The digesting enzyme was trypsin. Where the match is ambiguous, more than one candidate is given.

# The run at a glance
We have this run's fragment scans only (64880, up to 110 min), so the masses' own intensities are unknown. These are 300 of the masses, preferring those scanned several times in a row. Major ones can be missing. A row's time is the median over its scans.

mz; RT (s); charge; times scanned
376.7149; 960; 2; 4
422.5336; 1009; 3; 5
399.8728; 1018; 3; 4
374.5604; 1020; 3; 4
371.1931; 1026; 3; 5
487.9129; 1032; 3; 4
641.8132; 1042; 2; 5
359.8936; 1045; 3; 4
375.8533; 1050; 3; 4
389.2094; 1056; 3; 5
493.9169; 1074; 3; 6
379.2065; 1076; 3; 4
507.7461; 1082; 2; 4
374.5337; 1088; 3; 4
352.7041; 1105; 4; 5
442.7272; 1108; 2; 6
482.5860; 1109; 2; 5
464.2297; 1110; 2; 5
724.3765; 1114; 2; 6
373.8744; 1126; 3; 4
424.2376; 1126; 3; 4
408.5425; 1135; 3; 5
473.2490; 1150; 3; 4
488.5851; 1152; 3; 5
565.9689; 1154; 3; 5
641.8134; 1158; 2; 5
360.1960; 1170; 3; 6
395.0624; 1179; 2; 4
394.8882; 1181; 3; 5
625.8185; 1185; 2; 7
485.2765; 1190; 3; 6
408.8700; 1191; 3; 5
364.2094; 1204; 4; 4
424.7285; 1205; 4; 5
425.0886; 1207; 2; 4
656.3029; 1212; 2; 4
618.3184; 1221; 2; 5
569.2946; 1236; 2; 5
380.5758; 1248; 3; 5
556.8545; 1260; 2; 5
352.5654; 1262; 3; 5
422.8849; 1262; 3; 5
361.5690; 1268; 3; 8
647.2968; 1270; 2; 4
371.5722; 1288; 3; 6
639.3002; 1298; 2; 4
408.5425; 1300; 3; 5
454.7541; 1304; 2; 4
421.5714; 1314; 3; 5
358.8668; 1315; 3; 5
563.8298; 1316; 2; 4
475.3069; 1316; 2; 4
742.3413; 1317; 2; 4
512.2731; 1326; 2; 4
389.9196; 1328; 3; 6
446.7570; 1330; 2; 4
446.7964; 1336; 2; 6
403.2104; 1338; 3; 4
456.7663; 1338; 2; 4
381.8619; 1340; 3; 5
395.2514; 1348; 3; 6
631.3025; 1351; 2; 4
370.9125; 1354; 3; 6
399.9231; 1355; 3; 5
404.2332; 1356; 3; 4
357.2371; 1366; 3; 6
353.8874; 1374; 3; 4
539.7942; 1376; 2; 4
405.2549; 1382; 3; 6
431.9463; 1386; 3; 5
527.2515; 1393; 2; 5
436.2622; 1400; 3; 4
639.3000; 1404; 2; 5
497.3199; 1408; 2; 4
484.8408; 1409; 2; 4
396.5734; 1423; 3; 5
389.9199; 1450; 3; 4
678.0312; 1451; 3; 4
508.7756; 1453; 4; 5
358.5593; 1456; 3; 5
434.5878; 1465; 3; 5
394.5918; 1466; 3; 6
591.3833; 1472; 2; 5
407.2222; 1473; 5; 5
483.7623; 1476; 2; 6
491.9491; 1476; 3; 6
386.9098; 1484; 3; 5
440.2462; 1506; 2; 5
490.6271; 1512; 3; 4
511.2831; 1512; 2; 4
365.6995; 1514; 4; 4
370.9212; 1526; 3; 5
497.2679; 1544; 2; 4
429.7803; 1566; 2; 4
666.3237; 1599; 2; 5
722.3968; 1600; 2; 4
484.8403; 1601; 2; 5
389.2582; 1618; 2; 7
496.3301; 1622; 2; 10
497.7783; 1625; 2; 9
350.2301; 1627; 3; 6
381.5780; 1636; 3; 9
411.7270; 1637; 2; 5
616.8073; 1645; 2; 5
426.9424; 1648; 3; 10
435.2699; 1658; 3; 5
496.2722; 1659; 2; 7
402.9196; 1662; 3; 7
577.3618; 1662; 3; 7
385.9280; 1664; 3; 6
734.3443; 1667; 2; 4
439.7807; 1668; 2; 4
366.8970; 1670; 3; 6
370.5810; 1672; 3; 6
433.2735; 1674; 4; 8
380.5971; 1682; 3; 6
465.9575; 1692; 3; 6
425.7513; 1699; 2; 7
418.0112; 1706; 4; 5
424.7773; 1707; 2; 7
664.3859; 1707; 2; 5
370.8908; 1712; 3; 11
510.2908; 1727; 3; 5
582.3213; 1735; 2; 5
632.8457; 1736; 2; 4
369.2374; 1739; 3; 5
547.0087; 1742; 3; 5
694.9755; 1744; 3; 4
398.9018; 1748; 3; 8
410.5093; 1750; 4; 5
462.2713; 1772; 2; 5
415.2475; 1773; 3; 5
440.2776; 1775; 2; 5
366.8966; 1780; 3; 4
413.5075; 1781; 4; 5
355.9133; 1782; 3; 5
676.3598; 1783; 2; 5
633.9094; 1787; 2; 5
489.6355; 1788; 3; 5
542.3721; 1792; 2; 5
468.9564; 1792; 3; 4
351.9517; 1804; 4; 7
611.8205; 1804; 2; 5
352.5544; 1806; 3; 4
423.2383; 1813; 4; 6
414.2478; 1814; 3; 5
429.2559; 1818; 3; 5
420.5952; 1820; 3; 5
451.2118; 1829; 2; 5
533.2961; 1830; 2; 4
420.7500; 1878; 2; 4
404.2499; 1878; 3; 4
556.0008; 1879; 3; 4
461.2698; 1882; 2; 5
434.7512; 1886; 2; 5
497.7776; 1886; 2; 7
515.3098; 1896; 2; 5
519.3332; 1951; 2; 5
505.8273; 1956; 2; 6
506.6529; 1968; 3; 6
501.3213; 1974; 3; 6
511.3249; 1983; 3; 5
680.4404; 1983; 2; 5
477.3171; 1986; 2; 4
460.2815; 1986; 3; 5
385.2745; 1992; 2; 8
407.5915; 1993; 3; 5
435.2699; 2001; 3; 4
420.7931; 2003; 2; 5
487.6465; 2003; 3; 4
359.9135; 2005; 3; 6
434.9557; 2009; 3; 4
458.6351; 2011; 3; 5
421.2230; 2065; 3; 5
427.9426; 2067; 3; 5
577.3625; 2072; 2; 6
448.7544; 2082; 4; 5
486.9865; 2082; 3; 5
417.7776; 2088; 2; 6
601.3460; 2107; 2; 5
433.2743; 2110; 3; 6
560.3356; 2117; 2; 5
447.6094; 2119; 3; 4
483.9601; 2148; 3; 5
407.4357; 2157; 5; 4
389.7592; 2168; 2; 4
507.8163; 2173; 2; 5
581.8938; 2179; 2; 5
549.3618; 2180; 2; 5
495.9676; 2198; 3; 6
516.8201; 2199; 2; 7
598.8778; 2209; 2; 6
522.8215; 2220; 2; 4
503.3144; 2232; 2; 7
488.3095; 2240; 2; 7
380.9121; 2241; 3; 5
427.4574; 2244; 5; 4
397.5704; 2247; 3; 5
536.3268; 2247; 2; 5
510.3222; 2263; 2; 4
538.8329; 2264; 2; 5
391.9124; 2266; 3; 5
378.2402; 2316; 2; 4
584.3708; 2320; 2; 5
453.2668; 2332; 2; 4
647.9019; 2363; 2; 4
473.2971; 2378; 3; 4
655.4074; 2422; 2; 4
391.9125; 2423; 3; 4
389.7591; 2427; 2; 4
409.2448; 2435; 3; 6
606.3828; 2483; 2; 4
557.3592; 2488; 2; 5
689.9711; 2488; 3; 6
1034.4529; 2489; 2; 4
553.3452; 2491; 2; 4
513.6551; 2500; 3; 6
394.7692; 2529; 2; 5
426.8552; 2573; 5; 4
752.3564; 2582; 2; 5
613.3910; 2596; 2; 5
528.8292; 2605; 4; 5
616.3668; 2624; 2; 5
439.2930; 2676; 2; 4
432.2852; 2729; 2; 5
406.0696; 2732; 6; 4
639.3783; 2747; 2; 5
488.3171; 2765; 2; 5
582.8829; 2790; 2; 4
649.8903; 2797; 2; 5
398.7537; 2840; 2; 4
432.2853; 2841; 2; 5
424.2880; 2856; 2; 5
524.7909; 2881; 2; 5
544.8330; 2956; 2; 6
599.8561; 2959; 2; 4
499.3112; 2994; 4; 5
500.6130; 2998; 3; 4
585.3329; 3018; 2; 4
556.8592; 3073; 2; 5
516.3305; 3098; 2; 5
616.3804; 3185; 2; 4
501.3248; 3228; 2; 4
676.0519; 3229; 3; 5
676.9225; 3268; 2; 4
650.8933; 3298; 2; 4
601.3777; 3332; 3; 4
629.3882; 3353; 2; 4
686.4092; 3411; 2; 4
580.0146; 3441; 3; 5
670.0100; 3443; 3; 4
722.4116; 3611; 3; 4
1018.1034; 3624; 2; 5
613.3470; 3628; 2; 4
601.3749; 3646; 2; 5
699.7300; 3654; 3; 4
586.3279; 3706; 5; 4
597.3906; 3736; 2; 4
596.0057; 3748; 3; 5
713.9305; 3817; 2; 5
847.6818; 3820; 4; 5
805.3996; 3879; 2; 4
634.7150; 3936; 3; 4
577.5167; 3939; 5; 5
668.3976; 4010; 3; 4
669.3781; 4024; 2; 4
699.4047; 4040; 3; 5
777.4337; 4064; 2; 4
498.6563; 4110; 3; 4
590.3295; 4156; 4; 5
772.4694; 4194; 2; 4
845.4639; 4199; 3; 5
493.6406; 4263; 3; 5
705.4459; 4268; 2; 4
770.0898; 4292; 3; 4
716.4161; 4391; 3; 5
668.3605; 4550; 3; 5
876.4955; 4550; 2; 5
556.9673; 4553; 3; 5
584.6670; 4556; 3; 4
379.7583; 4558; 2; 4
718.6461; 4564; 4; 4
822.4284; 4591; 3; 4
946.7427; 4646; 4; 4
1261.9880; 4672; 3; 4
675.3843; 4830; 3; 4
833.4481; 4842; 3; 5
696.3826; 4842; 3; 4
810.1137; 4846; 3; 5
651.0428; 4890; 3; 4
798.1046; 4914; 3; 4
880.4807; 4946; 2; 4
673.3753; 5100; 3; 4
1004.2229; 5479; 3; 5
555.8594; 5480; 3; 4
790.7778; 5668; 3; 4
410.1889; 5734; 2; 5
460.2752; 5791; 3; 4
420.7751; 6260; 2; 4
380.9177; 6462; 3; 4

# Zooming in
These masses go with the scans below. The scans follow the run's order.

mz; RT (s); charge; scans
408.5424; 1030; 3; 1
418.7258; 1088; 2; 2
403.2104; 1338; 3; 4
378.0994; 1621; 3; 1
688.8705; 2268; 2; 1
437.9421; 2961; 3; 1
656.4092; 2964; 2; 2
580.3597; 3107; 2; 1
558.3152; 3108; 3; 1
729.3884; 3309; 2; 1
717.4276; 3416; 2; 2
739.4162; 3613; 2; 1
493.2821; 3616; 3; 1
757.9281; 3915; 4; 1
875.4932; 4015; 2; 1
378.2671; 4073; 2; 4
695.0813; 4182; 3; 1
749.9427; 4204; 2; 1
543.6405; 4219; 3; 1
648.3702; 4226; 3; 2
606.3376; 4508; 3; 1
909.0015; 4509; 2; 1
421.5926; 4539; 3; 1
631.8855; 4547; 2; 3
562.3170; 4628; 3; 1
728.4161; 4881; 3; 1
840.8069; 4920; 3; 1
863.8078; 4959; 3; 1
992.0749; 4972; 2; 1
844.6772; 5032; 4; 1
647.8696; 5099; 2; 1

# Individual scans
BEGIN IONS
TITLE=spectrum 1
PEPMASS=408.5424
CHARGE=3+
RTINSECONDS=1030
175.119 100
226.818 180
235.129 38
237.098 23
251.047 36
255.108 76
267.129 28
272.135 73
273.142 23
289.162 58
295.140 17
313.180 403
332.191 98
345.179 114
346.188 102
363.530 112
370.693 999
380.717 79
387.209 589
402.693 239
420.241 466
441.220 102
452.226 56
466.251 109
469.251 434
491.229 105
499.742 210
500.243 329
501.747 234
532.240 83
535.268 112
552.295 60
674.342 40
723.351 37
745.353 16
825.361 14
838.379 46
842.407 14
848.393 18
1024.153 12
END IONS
Proposed peptide: [+304.2071]-DDRPM[+15.9949]NR
P(correct): 99%
Could also be: none
Peak labels: y1 (175.12) | y2 (289.16) | y4++ (267.13) | y5++ (345.18) | y6++ (402.69) | b1 (420.24) | b2 (535.27) | b3++ (346.19) | y2-NH3 (272.14) | y4-CH4SO (469.25) | y4-CH4SO++ (235.13) | y5-CH4SO++ (313.18) | y6-CH4SO++ (370.69) | b3-NH3 (674.34) | parent-CH4SO+++ (387.21)

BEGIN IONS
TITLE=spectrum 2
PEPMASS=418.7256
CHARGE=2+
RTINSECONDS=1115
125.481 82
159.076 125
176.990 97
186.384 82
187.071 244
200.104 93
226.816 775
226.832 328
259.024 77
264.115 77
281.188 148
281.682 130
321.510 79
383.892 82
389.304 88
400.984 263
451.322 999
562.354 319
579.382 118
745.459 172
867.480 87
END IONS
Proposed peptide: unknown

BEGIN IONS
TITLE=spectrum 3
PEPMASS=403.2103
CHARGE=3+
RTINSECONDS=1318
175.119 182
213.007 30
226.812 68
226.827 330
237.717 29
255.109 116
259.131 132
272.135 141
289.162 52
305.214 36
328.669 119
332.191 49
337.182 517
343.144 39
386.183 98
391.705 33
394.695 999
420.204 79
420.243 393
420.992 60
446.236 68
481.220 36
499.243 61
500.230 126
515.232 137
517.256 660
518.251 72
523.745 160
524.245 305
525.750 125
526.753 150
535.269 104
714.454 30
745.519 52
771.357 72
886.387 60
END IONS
Against scan 1, the neutral mass is about 16.00 Da lighter. Recurring here: scan 1's b1, b2, y1 and y2. Shifted by that mass, divided by the ion's charge: scan 1's y4++ to 259.13, y5++ to 337.18, y6++ to 394.70.
Proposed peptide: [+304.2071]-DDRPMNR
P(correct): 99%
Could also be: none
Peak labels: y1 (175.12) | y2 (289.16) | y3 (420.20) | y4 (517.26) | y4++ (259.13) | y5++ (337.18) | y6++ (394.70) | b1 (420.24) | b2 (535.27) | y2-NH3 (272.14) | y4-H2O (499.24) | y4-NH3 (500.23) | y5-NH3++ (328.67) | y6-NH3 (771.36) | y6-NH3++ (386.18) | int. PMN (343.14) | tag ion (305.21)

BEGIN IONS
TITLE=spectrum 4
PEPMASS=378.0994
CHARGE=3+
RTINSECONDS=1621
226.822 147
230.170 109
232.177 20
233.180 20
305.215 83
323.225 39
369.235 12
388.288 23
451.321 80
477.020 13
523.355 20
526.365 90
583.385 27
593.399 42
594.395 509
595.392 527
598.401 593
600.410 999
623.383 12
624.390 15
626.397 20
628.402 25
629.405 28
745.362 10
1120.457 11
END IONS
Proposed peptide: no reliable match

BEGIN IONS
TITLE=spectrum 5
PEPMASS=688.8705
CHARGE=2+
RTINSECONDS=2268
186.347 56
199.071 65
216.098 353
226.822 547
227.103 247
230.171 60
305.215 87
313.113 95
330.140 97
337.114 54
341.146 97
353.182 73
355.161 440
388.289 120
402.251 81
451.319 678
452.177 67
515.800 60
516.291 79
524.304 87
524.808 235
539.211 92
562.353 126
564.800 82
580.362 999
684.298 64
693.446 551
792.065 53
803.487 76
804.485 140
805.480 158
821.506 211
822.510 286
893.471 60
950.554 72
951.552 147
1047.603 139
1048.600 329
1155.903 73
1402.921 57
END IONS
Proposed peptide: TNNPEQLEK[+304.2071]
P(correct): 99%
Could also be: none
Peak labels: y1 (451.32) | y2 (580.36) | y3 (693.45) | y4 (821.51) | y5 (950.55) | y6 (1047.60) | y6++ (524.30) | b2 (216.10) | b3 (330.14) | b6 (684.30) | y2-H2O (562.35) | y4-H2O (803.49) | y4-NH3 (804.49) | y4-H2O++ (402.25) | b2-NH3 (199.07) | b3-NH3 (313.11) | b5-NH3 (539.21) | int. PE (227.10) | int. NPE (341.15) | int. PEQ (355.16) | tag ion (305.22)

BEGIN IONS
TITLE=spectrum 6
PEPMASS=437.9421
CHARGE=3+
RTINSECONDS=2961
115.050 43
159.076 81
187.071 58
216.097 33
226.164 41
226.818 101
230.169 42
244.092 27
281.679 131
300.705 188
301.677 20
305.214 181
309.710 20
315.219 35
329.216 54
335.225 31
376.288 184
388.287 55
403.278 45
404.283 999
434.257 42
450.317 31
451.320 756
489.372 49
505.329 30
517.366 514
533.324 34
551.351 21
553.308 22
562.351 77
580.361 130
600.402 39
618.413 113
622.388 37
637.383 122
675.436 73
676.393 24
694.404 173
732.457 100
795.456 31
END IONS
Proposed peptide: [+304.2071]-VITGGEK[+304.2071]
P(correct): 99%
Could also be: none
Peak labels: y1 (451.32) | y1++ (226.16) | y2 (580.36) | y3 (637.38) | y4 (694.40) | y5 (795.46) | b1 (404.28) | b2 (517.37) | b3 (618.41) | b4 (675.44) | b5 (732.46) | y2-H2O (562.35) | y2-H2O++ (281.68) | y4-H2O (676.39) | b3-H2O (600.40) | a1 (376.29) | a2 (489.37) | int. GG (115.05) | int. TG (159.08) | int. GE (187.07) | int. TGG (216.10) | int. GGE (244.09) | tag ion (305.21)

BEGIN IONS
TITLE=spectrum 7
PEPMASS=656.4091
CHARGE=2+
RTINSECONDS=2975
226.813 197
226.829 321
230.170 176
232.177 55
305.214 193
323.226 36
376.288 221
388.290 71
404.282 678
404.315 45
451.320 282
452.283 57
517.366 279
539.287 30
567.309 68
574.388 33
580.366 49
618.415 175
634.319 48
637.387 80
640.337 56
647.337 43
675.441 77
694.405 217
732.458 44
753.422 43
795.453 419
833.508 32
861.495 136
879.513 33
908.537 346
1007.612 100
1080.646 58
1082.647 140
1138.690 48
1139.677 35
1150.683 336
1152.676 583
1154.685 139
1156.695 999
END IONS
Same neutral mass as scan 6, in a different charge state and at about the same time. Shared peaks include scan 6's b3, b4, b5, y1, y2, y3, y4 and y5.
Proposed peptide: [+304.2071]-VITGGEK[+304.2071]
P(correct): 98%
Could also be: none
Peak labels: y1 (451.32) | y2 (580.37) | y3 (637.39) | y4 (694.41) | y5 (795.45) | y6 (908.54) | b1 (404.28) | b2 (517.37) | b3 (618.42) | b4 (675.44) | b5 (732.46) | b6 (861.50) | a1 (376.29) | a6 (833.51) | tag ion (305.21)

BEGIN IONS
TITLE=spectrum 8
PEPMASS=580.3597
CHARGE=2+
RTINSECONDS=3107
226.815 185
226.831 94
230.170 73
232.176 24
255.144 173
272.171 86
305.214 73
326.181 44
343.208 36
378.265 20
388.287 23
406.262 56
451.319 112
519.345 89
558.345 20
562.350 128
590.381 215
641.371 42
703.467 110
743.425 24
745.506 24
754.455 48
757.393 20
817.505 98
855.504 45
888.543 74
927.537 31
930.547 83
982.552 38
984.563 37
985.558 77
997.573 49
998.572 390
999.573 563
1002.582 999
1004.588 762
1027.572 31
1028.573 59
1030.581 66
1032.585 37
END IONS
Proposed peptide: [+304.2071]-TIALNAPR
P(correct): 95%
Could also be: none
Peak labels: y2 (272.17) | y3 (343.21) | y6 (641.37) | y7 (754.46) | b1 (406.26) | b2 (519.35) | b3 (590.38) | b4 (703.47) | b5 (817.51) | b6 (888.54) | y2-NH3 (255.14) | y3-NH3 (326.18) | a1 (378.27) | tag ion (305.21)

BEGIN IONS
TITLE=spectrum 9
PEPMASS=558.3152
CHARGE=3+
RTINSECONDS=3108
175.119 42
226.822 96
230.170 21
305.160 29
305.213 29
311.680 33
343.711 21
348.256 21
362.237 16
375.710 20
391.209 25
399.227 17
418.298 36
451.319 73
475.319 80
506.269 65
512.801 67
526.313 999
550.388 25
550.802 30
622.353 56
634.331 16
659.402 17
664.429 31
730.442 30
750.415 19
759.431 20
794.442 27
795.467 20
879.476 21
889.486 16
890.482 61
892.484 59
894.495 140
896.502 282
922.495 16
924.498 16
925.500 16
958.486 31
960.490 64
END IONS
Proposed peptide: [+304.2071]-GIM[+15.9949]QQMNVK[+304.2071]
P(correct): 90%
Could also be: none
Peak labels: y1 (451.32) | y2 (550.39) | y3 (664.43) | y4 (795.47) | b1 (362.24) | b2 (475.32) | b3 (622.35) | b4 (750.42) | tag ion (305.21)

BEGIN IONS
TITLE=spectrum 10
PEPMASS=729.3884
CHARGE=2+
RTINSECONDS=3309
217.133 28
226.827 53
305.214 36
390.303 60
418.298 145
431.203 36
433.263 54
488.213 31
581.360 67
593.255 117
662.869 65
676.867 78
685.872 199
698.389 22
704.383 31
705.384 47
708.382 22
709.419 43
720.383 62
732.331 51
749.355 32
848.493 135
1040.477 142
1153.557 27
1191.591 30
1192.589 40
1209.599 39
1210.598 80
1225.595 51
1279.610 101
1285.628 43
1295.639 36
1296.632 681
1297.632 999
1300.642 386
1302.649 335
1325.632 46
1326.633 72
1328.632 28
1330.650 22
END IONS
Proposed peptide: [+304.2071]-ISFGDPQSFR
P(correct): 35%
Could also be: none
Peak labels: y6 (749.36) | y9 (1040.48) | b1 (418.30) | b4 (709.42) | y6-NH3 (732.33) | a1 (390.30) | parent-H2O++ (720.38) | tag ion (305.21)

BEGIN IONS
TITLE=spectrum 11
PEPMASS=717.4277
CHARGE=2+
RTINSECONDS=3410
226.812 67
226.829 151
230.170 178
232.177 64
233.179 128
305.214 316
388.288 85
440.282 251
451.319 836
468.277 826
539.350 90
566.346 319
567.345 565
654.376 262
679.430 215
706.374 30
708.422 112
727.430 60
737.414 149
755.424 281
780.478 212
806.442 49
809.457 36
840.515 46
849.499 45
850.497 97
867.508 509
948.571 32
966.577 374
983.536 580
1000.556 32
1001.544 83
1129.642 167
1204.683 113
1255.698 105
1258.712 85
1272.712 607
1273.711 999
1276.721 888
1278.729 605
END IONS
Proposed peptide: [+304.2071]-YVSTLDK[+304.2071]
P(correct): 99%
Could also be: none
Peak labels: y1 (451.32) | y2 (566.35) | y3 (679.43) | y4 (780.48) | y5 (867.51) | y6 (966.58) | b1 (468.28) | b2 (567.35) | b3 (654.38) | b4 (755.42) | b6 (983.54) | y5-H2O (849.50) | y6-H2O (948.57) | b4-H2O (737.41) | b5-H2O (850.50) | a1 (440.28) | a2 (539.35) | a4 (727.43) | parent-H2O++ (708.42) | tag ion (305.21)

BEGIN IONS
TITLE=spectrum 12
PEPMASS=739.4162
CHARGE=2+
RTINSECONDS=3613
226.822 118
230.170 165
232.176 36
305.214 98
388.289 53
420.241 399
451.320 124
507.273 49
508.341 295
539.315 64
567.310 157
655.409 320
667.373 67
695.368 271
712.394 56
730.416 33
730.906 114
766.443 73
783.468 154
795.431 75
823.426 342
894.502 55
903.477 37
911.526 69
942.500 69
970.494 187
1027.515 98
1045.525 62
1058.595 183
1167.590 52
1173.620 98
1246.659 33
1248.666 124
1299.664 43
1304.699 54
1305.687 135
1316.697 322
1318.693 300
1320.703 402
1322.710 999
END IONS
Proposed peptide: [+304.2071]-DFQQFGK[+304.2071]
P(correct): 99%
Could also be: none
Peak labels: y1 (451.32) | y2 (508.34) | y3 (655.41) | y4 (783.47) | y5 (911.53) | y6 (1058.60) | b1 (420.24) | b2 (567.31) | b3 (695.37) | b4 (823.43) | b5 (970.49) | b6 (1027.52) | y4-NH3 (766.44) | y5-NH3 (894.50) | a2 (539.32) | a3 (667.37) | a4 (795.43) | a5 (942.50) | parent-H2O++ (730.42) | parent-NH3++ (730.91) | tag ion (305.21)

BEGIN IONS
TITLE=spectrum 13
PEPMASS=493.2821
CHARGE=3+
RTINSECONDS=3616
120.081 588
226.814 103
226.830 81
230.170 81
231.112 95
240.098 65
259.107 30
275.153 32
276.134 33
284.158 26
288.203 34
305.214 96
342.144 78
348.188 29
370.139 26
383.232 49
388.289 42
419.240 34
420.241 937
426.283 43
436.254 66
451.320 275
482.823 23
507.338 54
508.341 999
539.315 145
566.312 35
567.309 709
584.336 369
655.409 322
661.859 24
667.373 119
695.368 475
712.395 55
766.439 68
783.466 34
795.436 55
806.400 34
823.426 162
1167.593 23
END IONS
Same neutral mass as scan 12, at another charge and at about the same time. Recurring here: that scan's b1, b2, b3, b4, y1, y2, y3 and y4.
Proposed peptide: [+304.2071]-DFQQFGK[+304.2071]
P(correct): 99%
Could also be: none
Peak labels: y1 (451.32) | y2 (508.34) | y3 (655.41) | y4 (783.47) | b1 (420.24) | b2 (567.31) | b3 (695.37) | b4 (823.43) | y4-NH3 (766.44) | b4-NH3 (806.40) | a2 (539.32) | a3 (667.37) | a4 (795.44) | int. FQ (276.13) | immonium F (120.08) | tag ion (305.21)

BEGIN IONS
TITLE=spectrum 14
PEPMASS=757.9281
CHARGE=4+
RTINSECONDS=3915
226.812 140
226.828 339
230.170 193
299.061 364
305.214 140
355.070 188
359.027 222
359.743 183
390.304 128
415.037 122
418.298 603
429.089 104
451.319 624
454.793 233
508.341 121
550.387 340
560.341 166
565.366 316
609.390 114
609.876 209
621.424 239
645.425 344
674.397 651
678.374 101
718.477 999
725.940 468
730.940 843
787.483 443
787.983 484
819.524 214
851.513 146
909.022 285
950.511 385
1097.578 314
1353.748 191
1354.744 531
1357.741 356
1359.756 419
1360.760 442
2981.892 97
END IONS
Proposed peptide: [+304.2071]-GNK[+304.2071]PNVELIQDM[+15.9949]M[+15.9949]VTPAVK[+304.2071]
P(correct): 99%
Could also be: none
Peak labels: y1 (451.32) | y2 (550.39) | y3 (621.42) | y4 (718.48) | y4++ (359.74) | y5 (819.52) | b3++ (454.79) | b5++ (560.34) | b6++ (609.88) | b7++ (674.40) | b8++ (730.94) | b9++ (787.48) | b10++ (851.51) | b11++ (909.02) | tag ion (305.21) | b9++ iso1 (787.98)

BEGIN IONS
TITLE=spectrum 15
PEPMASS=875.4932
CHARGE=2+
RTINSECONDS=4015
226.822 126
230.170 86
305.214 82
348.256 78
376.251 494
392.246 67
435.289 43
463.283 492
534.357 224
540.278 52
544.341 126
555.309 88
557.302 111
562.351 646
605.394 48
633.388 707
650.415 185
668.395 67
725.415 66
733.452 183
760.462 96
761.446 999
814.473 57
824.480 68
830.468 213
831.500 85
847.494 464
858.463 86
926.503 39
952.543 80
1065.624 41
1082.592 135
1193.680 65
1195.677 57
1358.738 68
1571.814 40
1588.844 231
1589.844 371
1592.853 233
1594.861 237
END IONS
Proposed peptide: [+304.2071]-SYIGVQIQPGLDR
P(correct): 90%
Could also be: none
Peak labels: y5 (557.30) | y8 (926.50) | y10 (1082.59) | y11 (1195.68) | y12 (1358.74) | b1 (392.25) | b2 (555.31) | b3 (668.40) | b4 (725.42) | b5 (824.48) | b6 (952.54) | b7 (1065.62) | b8 (1193.68) | y5-NH3 (540.28) | tag ion (305.21)

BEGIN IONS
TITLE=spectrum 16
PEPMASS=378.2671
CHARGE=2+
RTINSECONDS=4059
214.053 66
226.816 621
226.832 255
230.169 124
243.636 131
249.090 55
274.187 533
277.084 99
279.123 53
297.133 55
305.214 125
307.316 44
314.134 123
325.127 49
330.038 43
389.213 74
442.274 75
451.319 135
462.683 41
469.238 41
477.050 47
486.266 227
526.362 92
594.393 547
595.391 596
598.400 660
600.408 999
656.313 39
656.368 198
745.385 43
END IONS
Proposed peptide: no confident match

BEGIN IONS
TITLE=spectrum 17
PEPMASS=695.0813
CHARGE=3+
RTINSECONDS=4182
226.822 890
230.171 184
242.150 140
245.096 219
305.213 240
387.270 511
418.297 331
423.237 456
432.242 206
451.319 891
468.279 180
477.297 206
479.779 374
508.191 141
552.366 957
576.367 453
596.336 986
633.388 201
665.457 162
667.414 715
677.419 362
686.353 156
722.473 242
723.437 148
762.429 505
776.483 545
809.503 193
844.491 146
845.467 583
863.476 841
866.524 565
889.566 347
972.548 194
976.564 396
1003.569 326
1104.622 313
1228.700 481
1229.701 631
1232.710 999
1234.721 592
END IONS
Proposed peptide: [+304.2071]-TAVGQ[+0.9840]TIQIGSGITK[+304.2071]
P(correct): 99%
Could also be: none
Peak labels: y1 (451.32) | y2 (552.37) | y3 (665.46) | y4 (722.47) | y5 (809.50) | y6 (866.52) | b2 (477.30) | b3 (576.37) | b4 (633.39) | b5 (762.43) | b6 (863.48) | b7 (976.56) | b8 (1104.62) | b6-H2O (845.47) | tag ion (305.21)

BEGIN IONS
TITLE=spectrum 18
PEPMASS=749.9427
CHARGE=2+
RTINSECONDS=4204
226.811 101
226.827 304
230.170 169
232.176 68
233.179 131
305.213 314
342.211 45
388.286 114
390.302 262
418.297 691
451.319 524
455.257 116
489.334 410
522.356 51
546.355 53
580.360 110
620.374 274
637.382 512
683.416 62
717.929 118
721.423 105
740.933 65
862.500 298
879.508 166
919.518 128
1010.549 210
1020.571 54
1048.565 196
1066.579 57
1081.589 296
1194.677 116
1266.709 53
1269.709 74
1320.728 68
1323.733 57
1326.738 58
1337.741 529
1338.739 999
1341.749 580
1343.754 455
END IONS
Proposed peptide: [+304.2071]-LAMELGEK[+304.2071]
P(correct): 99%
Could also be: none
Peak labels: y1 (451.32) | y2 (580.36) | y3 (637.38) | y5 (879.51) | y6 (1010.55) | y7 (1081.59) | b1 (418.30) | b2 (489.33) | b3 (620.37) | b5 (862.50) | b6 (919.52) | b7 (1048.57) | a1 (390.30) | a7 (1020.57) | parent-H2O++ (740.93) | tag ion (305.21)

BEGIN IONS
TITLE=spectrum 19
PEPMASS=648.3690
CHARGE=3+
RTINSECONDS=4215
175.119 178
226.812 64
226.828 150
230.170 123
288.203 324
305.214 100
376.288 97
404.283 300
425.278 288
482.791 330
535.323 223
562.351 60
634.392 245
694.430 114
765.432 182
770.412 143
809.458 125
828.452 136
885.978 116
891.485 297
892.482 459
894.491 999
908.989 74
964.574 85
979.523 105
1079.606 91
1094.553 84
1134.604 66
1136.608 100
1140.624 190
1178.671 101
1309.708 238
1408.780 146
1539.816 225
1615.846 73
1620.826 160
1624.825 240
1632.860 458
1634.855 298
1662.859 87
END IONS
Proposed peptide: [+304.2071]-VMVMVDDK[+304.2071]ELR
P(correct): 99%
Could also be: none
Peak labels: y1 (175.12) | y2 (288.20) | y4++ (425.28) | y5 (964.57) | y5++ (482.79) | y6 (1079.61) | y7 (1178.67) | y8 (1309.71) | y9 (1408.78) | y10 (1539.82) | y10++ (770.41) | b1 (404.28) | b2 (535.32) | b3 (634.39) | b4 (765.43) | b6 (979.52) | b7 (1094.55) | b9++ (828.45) | a1 (376.29) | int. K[+304.2071]E (562.35) | tag ion (305.21)

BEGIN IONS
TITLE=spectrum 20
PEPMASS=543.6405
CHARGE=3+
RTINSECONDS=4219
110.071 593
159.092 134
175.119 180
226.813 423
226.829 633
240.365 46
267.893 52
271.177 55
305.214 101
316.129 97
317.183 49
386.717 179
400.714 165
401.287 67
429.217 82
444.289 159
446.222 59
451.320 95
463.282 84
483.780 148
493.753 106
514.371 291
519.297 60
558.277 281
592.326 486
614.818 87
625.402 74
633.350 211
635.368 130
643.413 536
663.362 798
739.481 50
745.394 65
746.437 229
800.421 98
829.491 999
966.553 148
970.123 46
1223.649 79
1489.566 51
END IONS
Proposed peptide: [+304.2071]-TGEAHWEILLR
P(correct): 99%
Could also be: none
Peak labels: y1 (175.12) | y3 (401.29) | y4 (514.37) | y5 (643.41) | y6 (829.49) | y7 (966.55) | y7++ (483.78) | y8++ (519.30) | y10 (1223.65) | b2 (463.28) | b3 (592.33) | b4 (663.36) | b5 (800.42) | b5++ (400.71) | b6++ (493.75) | b7++ (558.28) | b8++ (614.82) | y2-NH3 (271.18) | y5-H2O (625.40) | a4 (635.37) | int. WE (316.13) | immonium H (110.07) | immonium W (159.09) | tag ion (305.21)

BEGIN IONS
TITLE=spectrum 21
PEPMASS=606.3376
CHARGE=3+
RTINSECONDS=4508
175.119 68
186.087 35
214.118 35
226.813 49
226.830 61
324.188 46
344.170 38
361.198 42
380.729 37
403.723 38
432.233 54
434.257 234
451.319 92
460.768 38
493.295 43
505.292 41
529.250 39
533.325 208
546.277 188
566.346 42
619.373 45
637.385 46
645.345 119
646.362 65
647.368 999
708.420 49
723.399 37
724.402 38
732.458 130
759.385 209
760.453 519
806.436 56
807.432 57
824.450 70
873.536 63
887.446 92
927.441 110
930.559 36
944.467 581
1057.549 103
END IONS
Proposed peptide: [+304.2071]-EVNLLGQNVNAWR
P(correct): 99%
Could also be: none
Peak labels: y1 (175.12) | y2 (361.20) | y3 (432.23) | y4 (546.28) | y5 (645.35) | y6 (759.39) | y7 (887.45) | y8 (944.47) | y9 (1057.55) | b1 (434.26) | b2 (533.33) | b3 (647.37) | b4 (760.45) | b5 (873.54) | b6 (930.56) | y2-NH3 (344.17) | y4-NH3 (529.25) | y8-NH3 (927.44) | a3 (619.37) | a4 (732.46) | int. GQ (186.09) | int. VN (214.12)

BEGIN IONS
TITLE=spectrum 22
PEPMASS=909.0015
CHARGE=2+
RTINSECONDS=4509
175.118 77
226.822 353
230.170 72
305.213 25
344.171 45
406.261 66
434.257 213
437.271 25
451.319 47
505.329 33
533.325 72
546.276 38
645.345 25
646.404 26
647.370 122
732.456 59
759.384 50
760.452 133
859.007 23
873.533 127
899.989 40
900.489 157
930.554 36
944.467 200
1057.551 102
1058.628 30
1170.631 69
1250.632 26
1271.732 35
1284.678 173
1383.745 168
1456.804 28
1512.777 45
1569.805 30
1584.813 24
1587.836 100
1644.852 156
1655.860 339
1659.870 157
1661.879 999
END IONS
The same neutral mass as scan 21, at another charge and at about the same time. The peaks in common include that scan's b5, b6, y1, y4, y5, y6, y8 and y9.
Proposed peptide: [+304.2071]-EVNLLGQNVNAWR
P(correct): 99%
Could also be: none
Peak labels: y1 (175.12) | y4 (546.28) | y5 (645.35) | y6 (759.38) | y8 (944.47) | y9 (1057.55) | y10 (1170.63) | y11 (1284.68) | y12 (1383.75) | b1 (434.26) | b2 (533.33) | b3 (647.37) | b4 (760.45) | b5 (873.53) | b6 (930.55) | b9 (1271.73) | b11 (1456.80) | y2-NH3 (344.17) | a1 (406.26) | a2 (505.33) | a4 (732.46) | parent-H2O++ (899.99) | parent-NH3++ (900.49) | tag ion (305.21)

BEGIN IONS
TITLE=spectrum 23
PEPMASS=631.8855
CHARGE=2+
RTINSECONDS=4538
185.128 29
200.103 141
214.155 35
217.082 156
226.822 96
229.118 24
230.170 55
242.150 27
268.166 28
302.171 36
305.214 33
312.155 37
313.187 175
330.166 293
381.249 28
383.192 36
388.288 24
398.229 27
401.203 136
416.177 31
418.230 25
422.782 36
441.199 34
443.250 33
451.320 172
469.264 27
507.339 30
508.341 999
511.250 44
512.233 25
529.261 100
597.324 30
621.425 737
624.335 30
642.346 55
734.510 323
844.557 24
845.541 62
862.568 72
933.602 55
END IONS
Proposed peptide: TDIAQLLGK[+304.2071]
P(correct): 99%
Could also be: none
Peak labels: y1 (451.32) | y2 (508.34) | y3 (621.43) | y4 (734.51) | y5 (862.57) | y6 (933.60) | b2 (217.08) | b3 (330.17) | b4 (401.20) | b5 (529.26) | b6 (642.35) | y5-NH3 (845.54) | b3-H2O (312.16) | b4-H2O (383.19) | b5-H2O (511.25) | b5-NH3 (512.23) | b6-H2O (624.34) | a3 (302.17) | int. IA (185.13) | int. AQ (200.10) | int. QL-CO (214.16) | int. DI (229.12) | int. QL (242.15) | int. IAQ (313.19) | tag ion (305.21)

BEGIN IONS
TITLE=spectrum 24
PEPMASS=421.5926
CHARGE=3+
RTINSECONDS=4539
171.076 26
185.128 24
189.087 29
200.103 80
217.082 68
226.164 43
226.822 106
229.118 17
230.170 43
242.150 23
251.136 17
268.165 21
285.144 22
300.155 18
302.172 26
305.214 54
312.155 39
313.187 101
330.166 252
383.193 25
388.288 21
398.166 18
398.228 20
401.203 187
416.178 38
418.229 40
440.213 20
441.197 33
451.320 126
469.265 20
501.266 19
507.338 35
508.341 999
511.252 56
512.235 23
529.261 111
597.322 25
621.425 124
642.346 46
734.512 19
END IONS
The same neutral mass as scan 23, in a different charge state and at about the same time. Shared peaks include that scan's b3, b4, b5, b6, y1, y2, y3 and y4.
Proposed peptide: TDIAQLLGK[+304.2071]
P(correct): 99%
Could also be: none
Peak labels: y1 (451.32) | y1++ (226.16) | y2 (508.34) | y3 (621.43) | y4 (734.51) | b2 (217.08) | b3 (330.17) | b4 (401.20) | b5 (529.26) | b6 (642.35) | b3-H2O (312.16) | b4-H2O (383.19) | b5-H2O (511.25) | b5-NH3 (512.24) | a2 (189.09) | a3 (302.17) | a5 (501.27) | int. IA (185.13) | int. AQ (200.10) | int. DI (229.12) | int. QL (242.15) | int. DIA (300.16) | int. IAQ (313.19) | tag ion (305.21)

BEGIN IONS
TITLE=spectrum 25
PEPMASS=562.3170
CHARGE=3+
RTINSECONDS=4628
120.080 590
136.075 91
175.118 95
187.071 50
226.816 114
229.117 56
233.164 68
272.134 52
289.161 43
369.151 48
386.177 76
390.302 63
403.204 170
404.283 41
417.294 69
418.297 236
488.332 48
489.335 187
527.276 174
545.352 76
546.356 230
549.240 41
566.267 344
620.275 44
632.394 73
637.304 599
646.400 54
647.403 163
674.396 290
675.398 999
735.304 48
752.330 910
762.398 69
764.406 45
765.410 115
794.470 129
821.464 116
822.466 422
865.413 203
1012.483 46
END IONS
Proposed peptide: [+304.2071]-VLDFEEGRFLR
P(correct): 90%
Could also be: none
Peak labels: y1 (175.12) | y8++ (527.28) | b1 (404.28) | b3 (632.39) | immonium F (120.08)
Likely interfering peptide: [+304.2071]-LAGEFLDAYNNR/3 at m/z 562.96, with y2 (289.16) | y3 (403.20) | b2 (489.34) | b3 (546.36) | y4 (566.27) | y5 (637.30) | b4 (675.40) | y6 (752.33) | b5 (822.47) | y7 (865.41) | y8 (1012.48)

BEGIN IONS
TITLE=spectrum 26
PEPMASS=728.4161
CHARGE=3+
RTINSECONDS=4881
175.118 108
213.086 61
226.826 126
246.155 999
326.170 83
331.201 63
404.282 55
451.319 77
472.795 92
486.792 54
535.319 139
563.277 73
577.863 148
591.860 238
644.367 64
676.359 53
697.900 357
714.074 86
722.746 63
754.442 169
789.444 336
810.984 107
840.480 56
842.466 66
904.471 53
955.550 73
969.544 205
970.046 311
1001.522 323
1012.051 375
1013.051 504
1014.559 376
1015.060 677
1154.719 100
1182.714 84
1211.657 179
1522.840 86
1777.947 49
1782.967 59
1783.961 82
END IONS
Proposed peptide: [+304.2071]-AERPTLPIPDLLTTDAR
P(correct): 99%
Could also be: none
Peak labels: y1 (175.12) | y2 (246.16) | y5 (563.28) | y6 (676.36) | y7 (789.44) | y8 (904.47) | y9 (1001.52) | y11 (1211.66) | y14 (1522.84) | b3++ (331.20) | b6++ (486.79) | b7++ (535.32) | b8 (1182.71) | b8++ (591.86) | b10++ (697.90) | b11++ (754.44) | b12++ (810.98) | b15++ (969.54) | b3-NH3 (644.37) | b5-NH3 (842.47) | b6-NH3 (955.55) | a8 (1154.72) | parent-NH3+++ (722.75) | int. PD (213.09) | int. IPD (326.17) | b15++ iso1 (970.05)

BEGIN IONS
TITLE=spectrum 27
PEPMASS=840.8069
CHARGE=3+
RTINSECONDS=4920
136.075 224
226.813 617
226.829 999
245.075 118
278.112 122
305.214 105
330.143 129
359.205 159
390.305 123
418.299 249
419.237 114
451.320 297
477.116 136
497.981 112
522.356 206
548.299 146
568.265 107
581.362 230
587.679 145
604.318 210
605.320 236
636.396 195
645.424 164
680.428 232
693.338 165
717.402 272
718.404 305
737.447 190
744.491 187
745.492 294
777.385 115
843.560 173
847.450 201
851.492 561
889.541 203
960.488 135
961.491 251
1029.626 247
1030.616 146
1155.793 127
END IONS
Proposed peptide: no peptide assigned

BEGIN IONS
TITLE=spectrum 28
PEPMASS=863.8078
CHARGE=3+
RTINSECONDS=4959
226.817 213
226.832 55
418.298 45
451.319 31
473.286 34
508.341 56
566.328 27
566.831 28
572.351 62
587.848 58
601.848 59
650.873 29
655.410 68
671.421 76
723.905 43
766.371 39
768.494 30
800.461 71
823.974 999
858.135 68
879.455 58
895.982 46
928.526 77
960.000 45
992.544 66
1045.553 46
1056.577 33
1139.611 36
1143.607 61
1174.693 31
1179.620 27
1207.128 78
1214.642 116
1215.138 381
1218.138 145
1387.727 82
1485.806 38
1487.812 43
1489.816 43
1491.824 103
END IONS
Proposed peptide: [+304.2071]-IIREEWAPFSQQEVAAAIAR
P(correct): 99%
Could also be: none
Peak labels: y6 (572.35) | y7 (671.42) | y8 (800.46) | y9 (928.53) | y10 (1056.58) | y11 (1143.61) | y13 (1387.73) | b1 (418.30) | b5++ (473.29) | b6++ (566.33) | b7++ (601.85) | b9++ (723.91) | b13++ (960.00) | parent-NH3+++ (858.14) | b6++ iso1 (566.83)

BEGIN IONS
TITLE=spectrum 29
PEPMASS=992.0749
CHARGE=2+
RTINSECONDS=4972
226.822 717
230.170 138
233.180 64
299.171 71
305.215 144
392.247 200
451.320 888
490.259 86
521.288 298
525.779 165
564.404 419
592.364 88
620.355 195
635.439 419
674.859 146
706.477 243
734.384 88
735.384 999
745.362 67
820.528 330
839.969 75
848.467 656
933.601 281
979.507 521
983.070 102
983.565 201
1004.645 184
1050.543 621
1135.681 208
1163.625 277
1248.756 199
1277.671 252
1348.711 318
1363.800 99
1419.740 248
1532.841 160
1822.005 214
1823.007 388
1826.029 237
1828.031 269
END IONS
Proposed peptide: [+304.2071]-SEVDIMALNAAIK[+304.2071]
P(correct): 99%
Could also be: none
Peak labels: y1 (451.32) | y2 (564.40) | y3 (635.44) | y4 (706.48) | y5 (820.53) | y6 (933.60) | y7 (1004.65) | y8 (1135.68) | y9 (1248.76) | y10 (1363.80) | b1 (392.25) | b2 (521.29) | b3 (620.36) | b4 (735.38) | b5 (848.47) | b6 (979.51) | b7 (1050.54) | b8 (1163.63) | b9 (1277.67) | b10 (1348.71) | b11 (1419.74) | b12 (1532.84) | a3 (592.36) | parent-H2O++ (983.07) | parent-NH3++ (983.57) | int. ALN (299.17) | tag ion (305.22)

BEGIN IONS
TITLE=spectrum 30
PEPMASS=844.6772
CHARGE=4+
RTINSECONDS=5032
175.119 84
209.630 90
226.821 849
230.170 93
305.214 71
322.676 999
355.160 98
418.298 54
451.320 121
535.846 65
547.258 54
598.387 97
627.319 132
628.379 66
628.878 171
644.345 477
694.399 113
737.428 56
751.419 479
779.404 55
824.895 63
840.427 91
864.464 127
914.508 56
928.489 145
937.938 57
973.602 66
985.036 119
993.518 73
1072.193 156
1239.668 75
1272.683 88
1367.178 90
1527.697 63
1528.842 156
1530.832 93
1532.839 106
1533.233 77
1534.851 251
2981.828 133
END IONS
Proposed peptide: [+304.2071]-YK[+304.2071]GLGEMNPEQLWETTMDPESRR
P(correct): 90%
Could also be: none
Peak labels: y1 (175.12) | y3++ (209.63) | y5 (644.35) | y5++ (322.68) | y13++ (824.90) | y15++ (937.94) | b4++ (535.85) | b6++ (628.88) | b7++ (694.40) | b8++ (751.42) | b10++ (864.46) | b11++ (928.49) | b12++ (985.04) | y5-NH3 (627.32) | parent-NH3++++ (840.43) | int. PEQ (355.16) | tag ion (305.21)

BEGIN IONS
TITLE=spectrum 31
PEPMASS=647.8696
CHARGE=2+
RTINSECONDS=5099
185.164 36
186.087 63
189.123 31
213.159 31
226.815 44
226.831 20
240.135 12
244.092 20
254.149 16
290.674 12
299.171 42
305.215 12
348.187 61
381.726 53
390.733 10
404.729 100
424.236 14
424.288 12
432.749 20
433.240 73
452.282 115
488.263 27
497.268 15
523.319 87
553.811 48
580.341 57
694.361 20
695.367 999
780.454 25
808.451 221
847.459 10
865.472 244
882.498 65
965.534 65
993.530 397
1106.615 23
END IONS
Proposed peptide: [+304.2071]-FAGDLGQLVA
P(correct): 99%
Could also be: none
Peak labels: y2 (189.12) | b1 (452.28) | b2 (523.32) | b3 (580.34) | b4 (695.37) | b5 (808.45) | b6 (865.47) | b7 (993.53) | b8 (1106.62) | b6-H2O (847.46) | a1 (424.29) | a5 (780.45) | a7 (965.53) | int. LV-CO (185.16) | int. GQ (186.09) | int. LV (213.16) | int. AGD (244.09) | int. LGQ (299.17) | tag ion (305.22)

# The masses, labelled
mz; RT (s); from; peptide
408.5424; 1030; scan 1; [+304.2071]-DDRPM[+15.9949]NR
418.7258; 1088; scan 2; unknown
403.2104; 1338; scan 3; [+304.2071]-DDRPMNR
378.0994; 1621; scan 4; unknown
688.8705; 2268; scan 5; TNNPEQLEK[+304.2071]
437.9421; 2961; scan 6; [+304.2071]-VITGGEK[+304.2071]
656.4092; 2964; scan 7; [+304.2071]-VITGGEK[+304.2071]
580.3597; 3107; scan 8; [+304.2071]-TIALNAPR
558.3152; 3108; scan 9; [+304.2071]-GIM[+15.9949]QQMNVK[+304.2071]
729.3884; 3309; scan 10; [+304.2071]-ISFGDPQSFR (only a guess)
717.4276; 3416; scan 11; [+304.2071]-YVSTLDK[+304.2071]
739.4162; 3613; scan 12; [+304.2071]-DFQQFGK[+304.2071]
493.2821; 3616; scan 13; [+304.2071]-DFQQFGK[+304.2071]
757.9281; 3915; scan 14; [+304.2071]-GNK[+304.2071]PNVELIQDM[+15.9949]M[+15.9949]VTPAVK[+304.2071]
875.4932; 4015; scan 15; [+304.2071]-SYIGVQIQPGLDR
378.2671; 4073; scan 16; unknown
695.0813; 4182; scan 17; [+304.2071]-TAVGQ[+0.9840]TIQIGSGITK[+304.2071]
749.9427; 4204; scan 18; [+304.2071]-LAMELGEK[+304.2071]
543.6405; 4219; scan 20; [+304.2071]-TGEAHWEILLR
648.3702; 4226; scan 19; [+304.2071]-VMVMVDDK[+304.2071]ELR
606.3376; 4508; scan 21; [+304.2071]-EVNLLGQNVNAWR
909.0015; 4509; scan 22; [+304.2071]-EVNLLGQNVNAWR
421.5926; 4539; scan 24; TDIAQLLGK[+304.2071]
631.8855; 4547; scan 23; TDIAQLLGK[+304.2071]
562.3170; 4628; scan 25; [+304.2071]-VLDFEEGRFLR
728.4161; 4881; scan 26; [+304.2071]-AERPTLPIPDLLTTDAR
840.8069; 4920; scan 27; unknown
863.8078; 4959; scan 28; [+304.2071]-IIREEWAPFSQQEVAAAIAR
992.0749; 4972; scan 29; [+304.2071]-SEVDIMALNAAIK[+304.2071]
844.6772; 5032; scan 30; [+304.2071]-YK[+304.2071]GLGEMNPEQLWETTMDPESRR
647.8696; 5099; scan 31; [+304.2071]-FAGDLGQLVA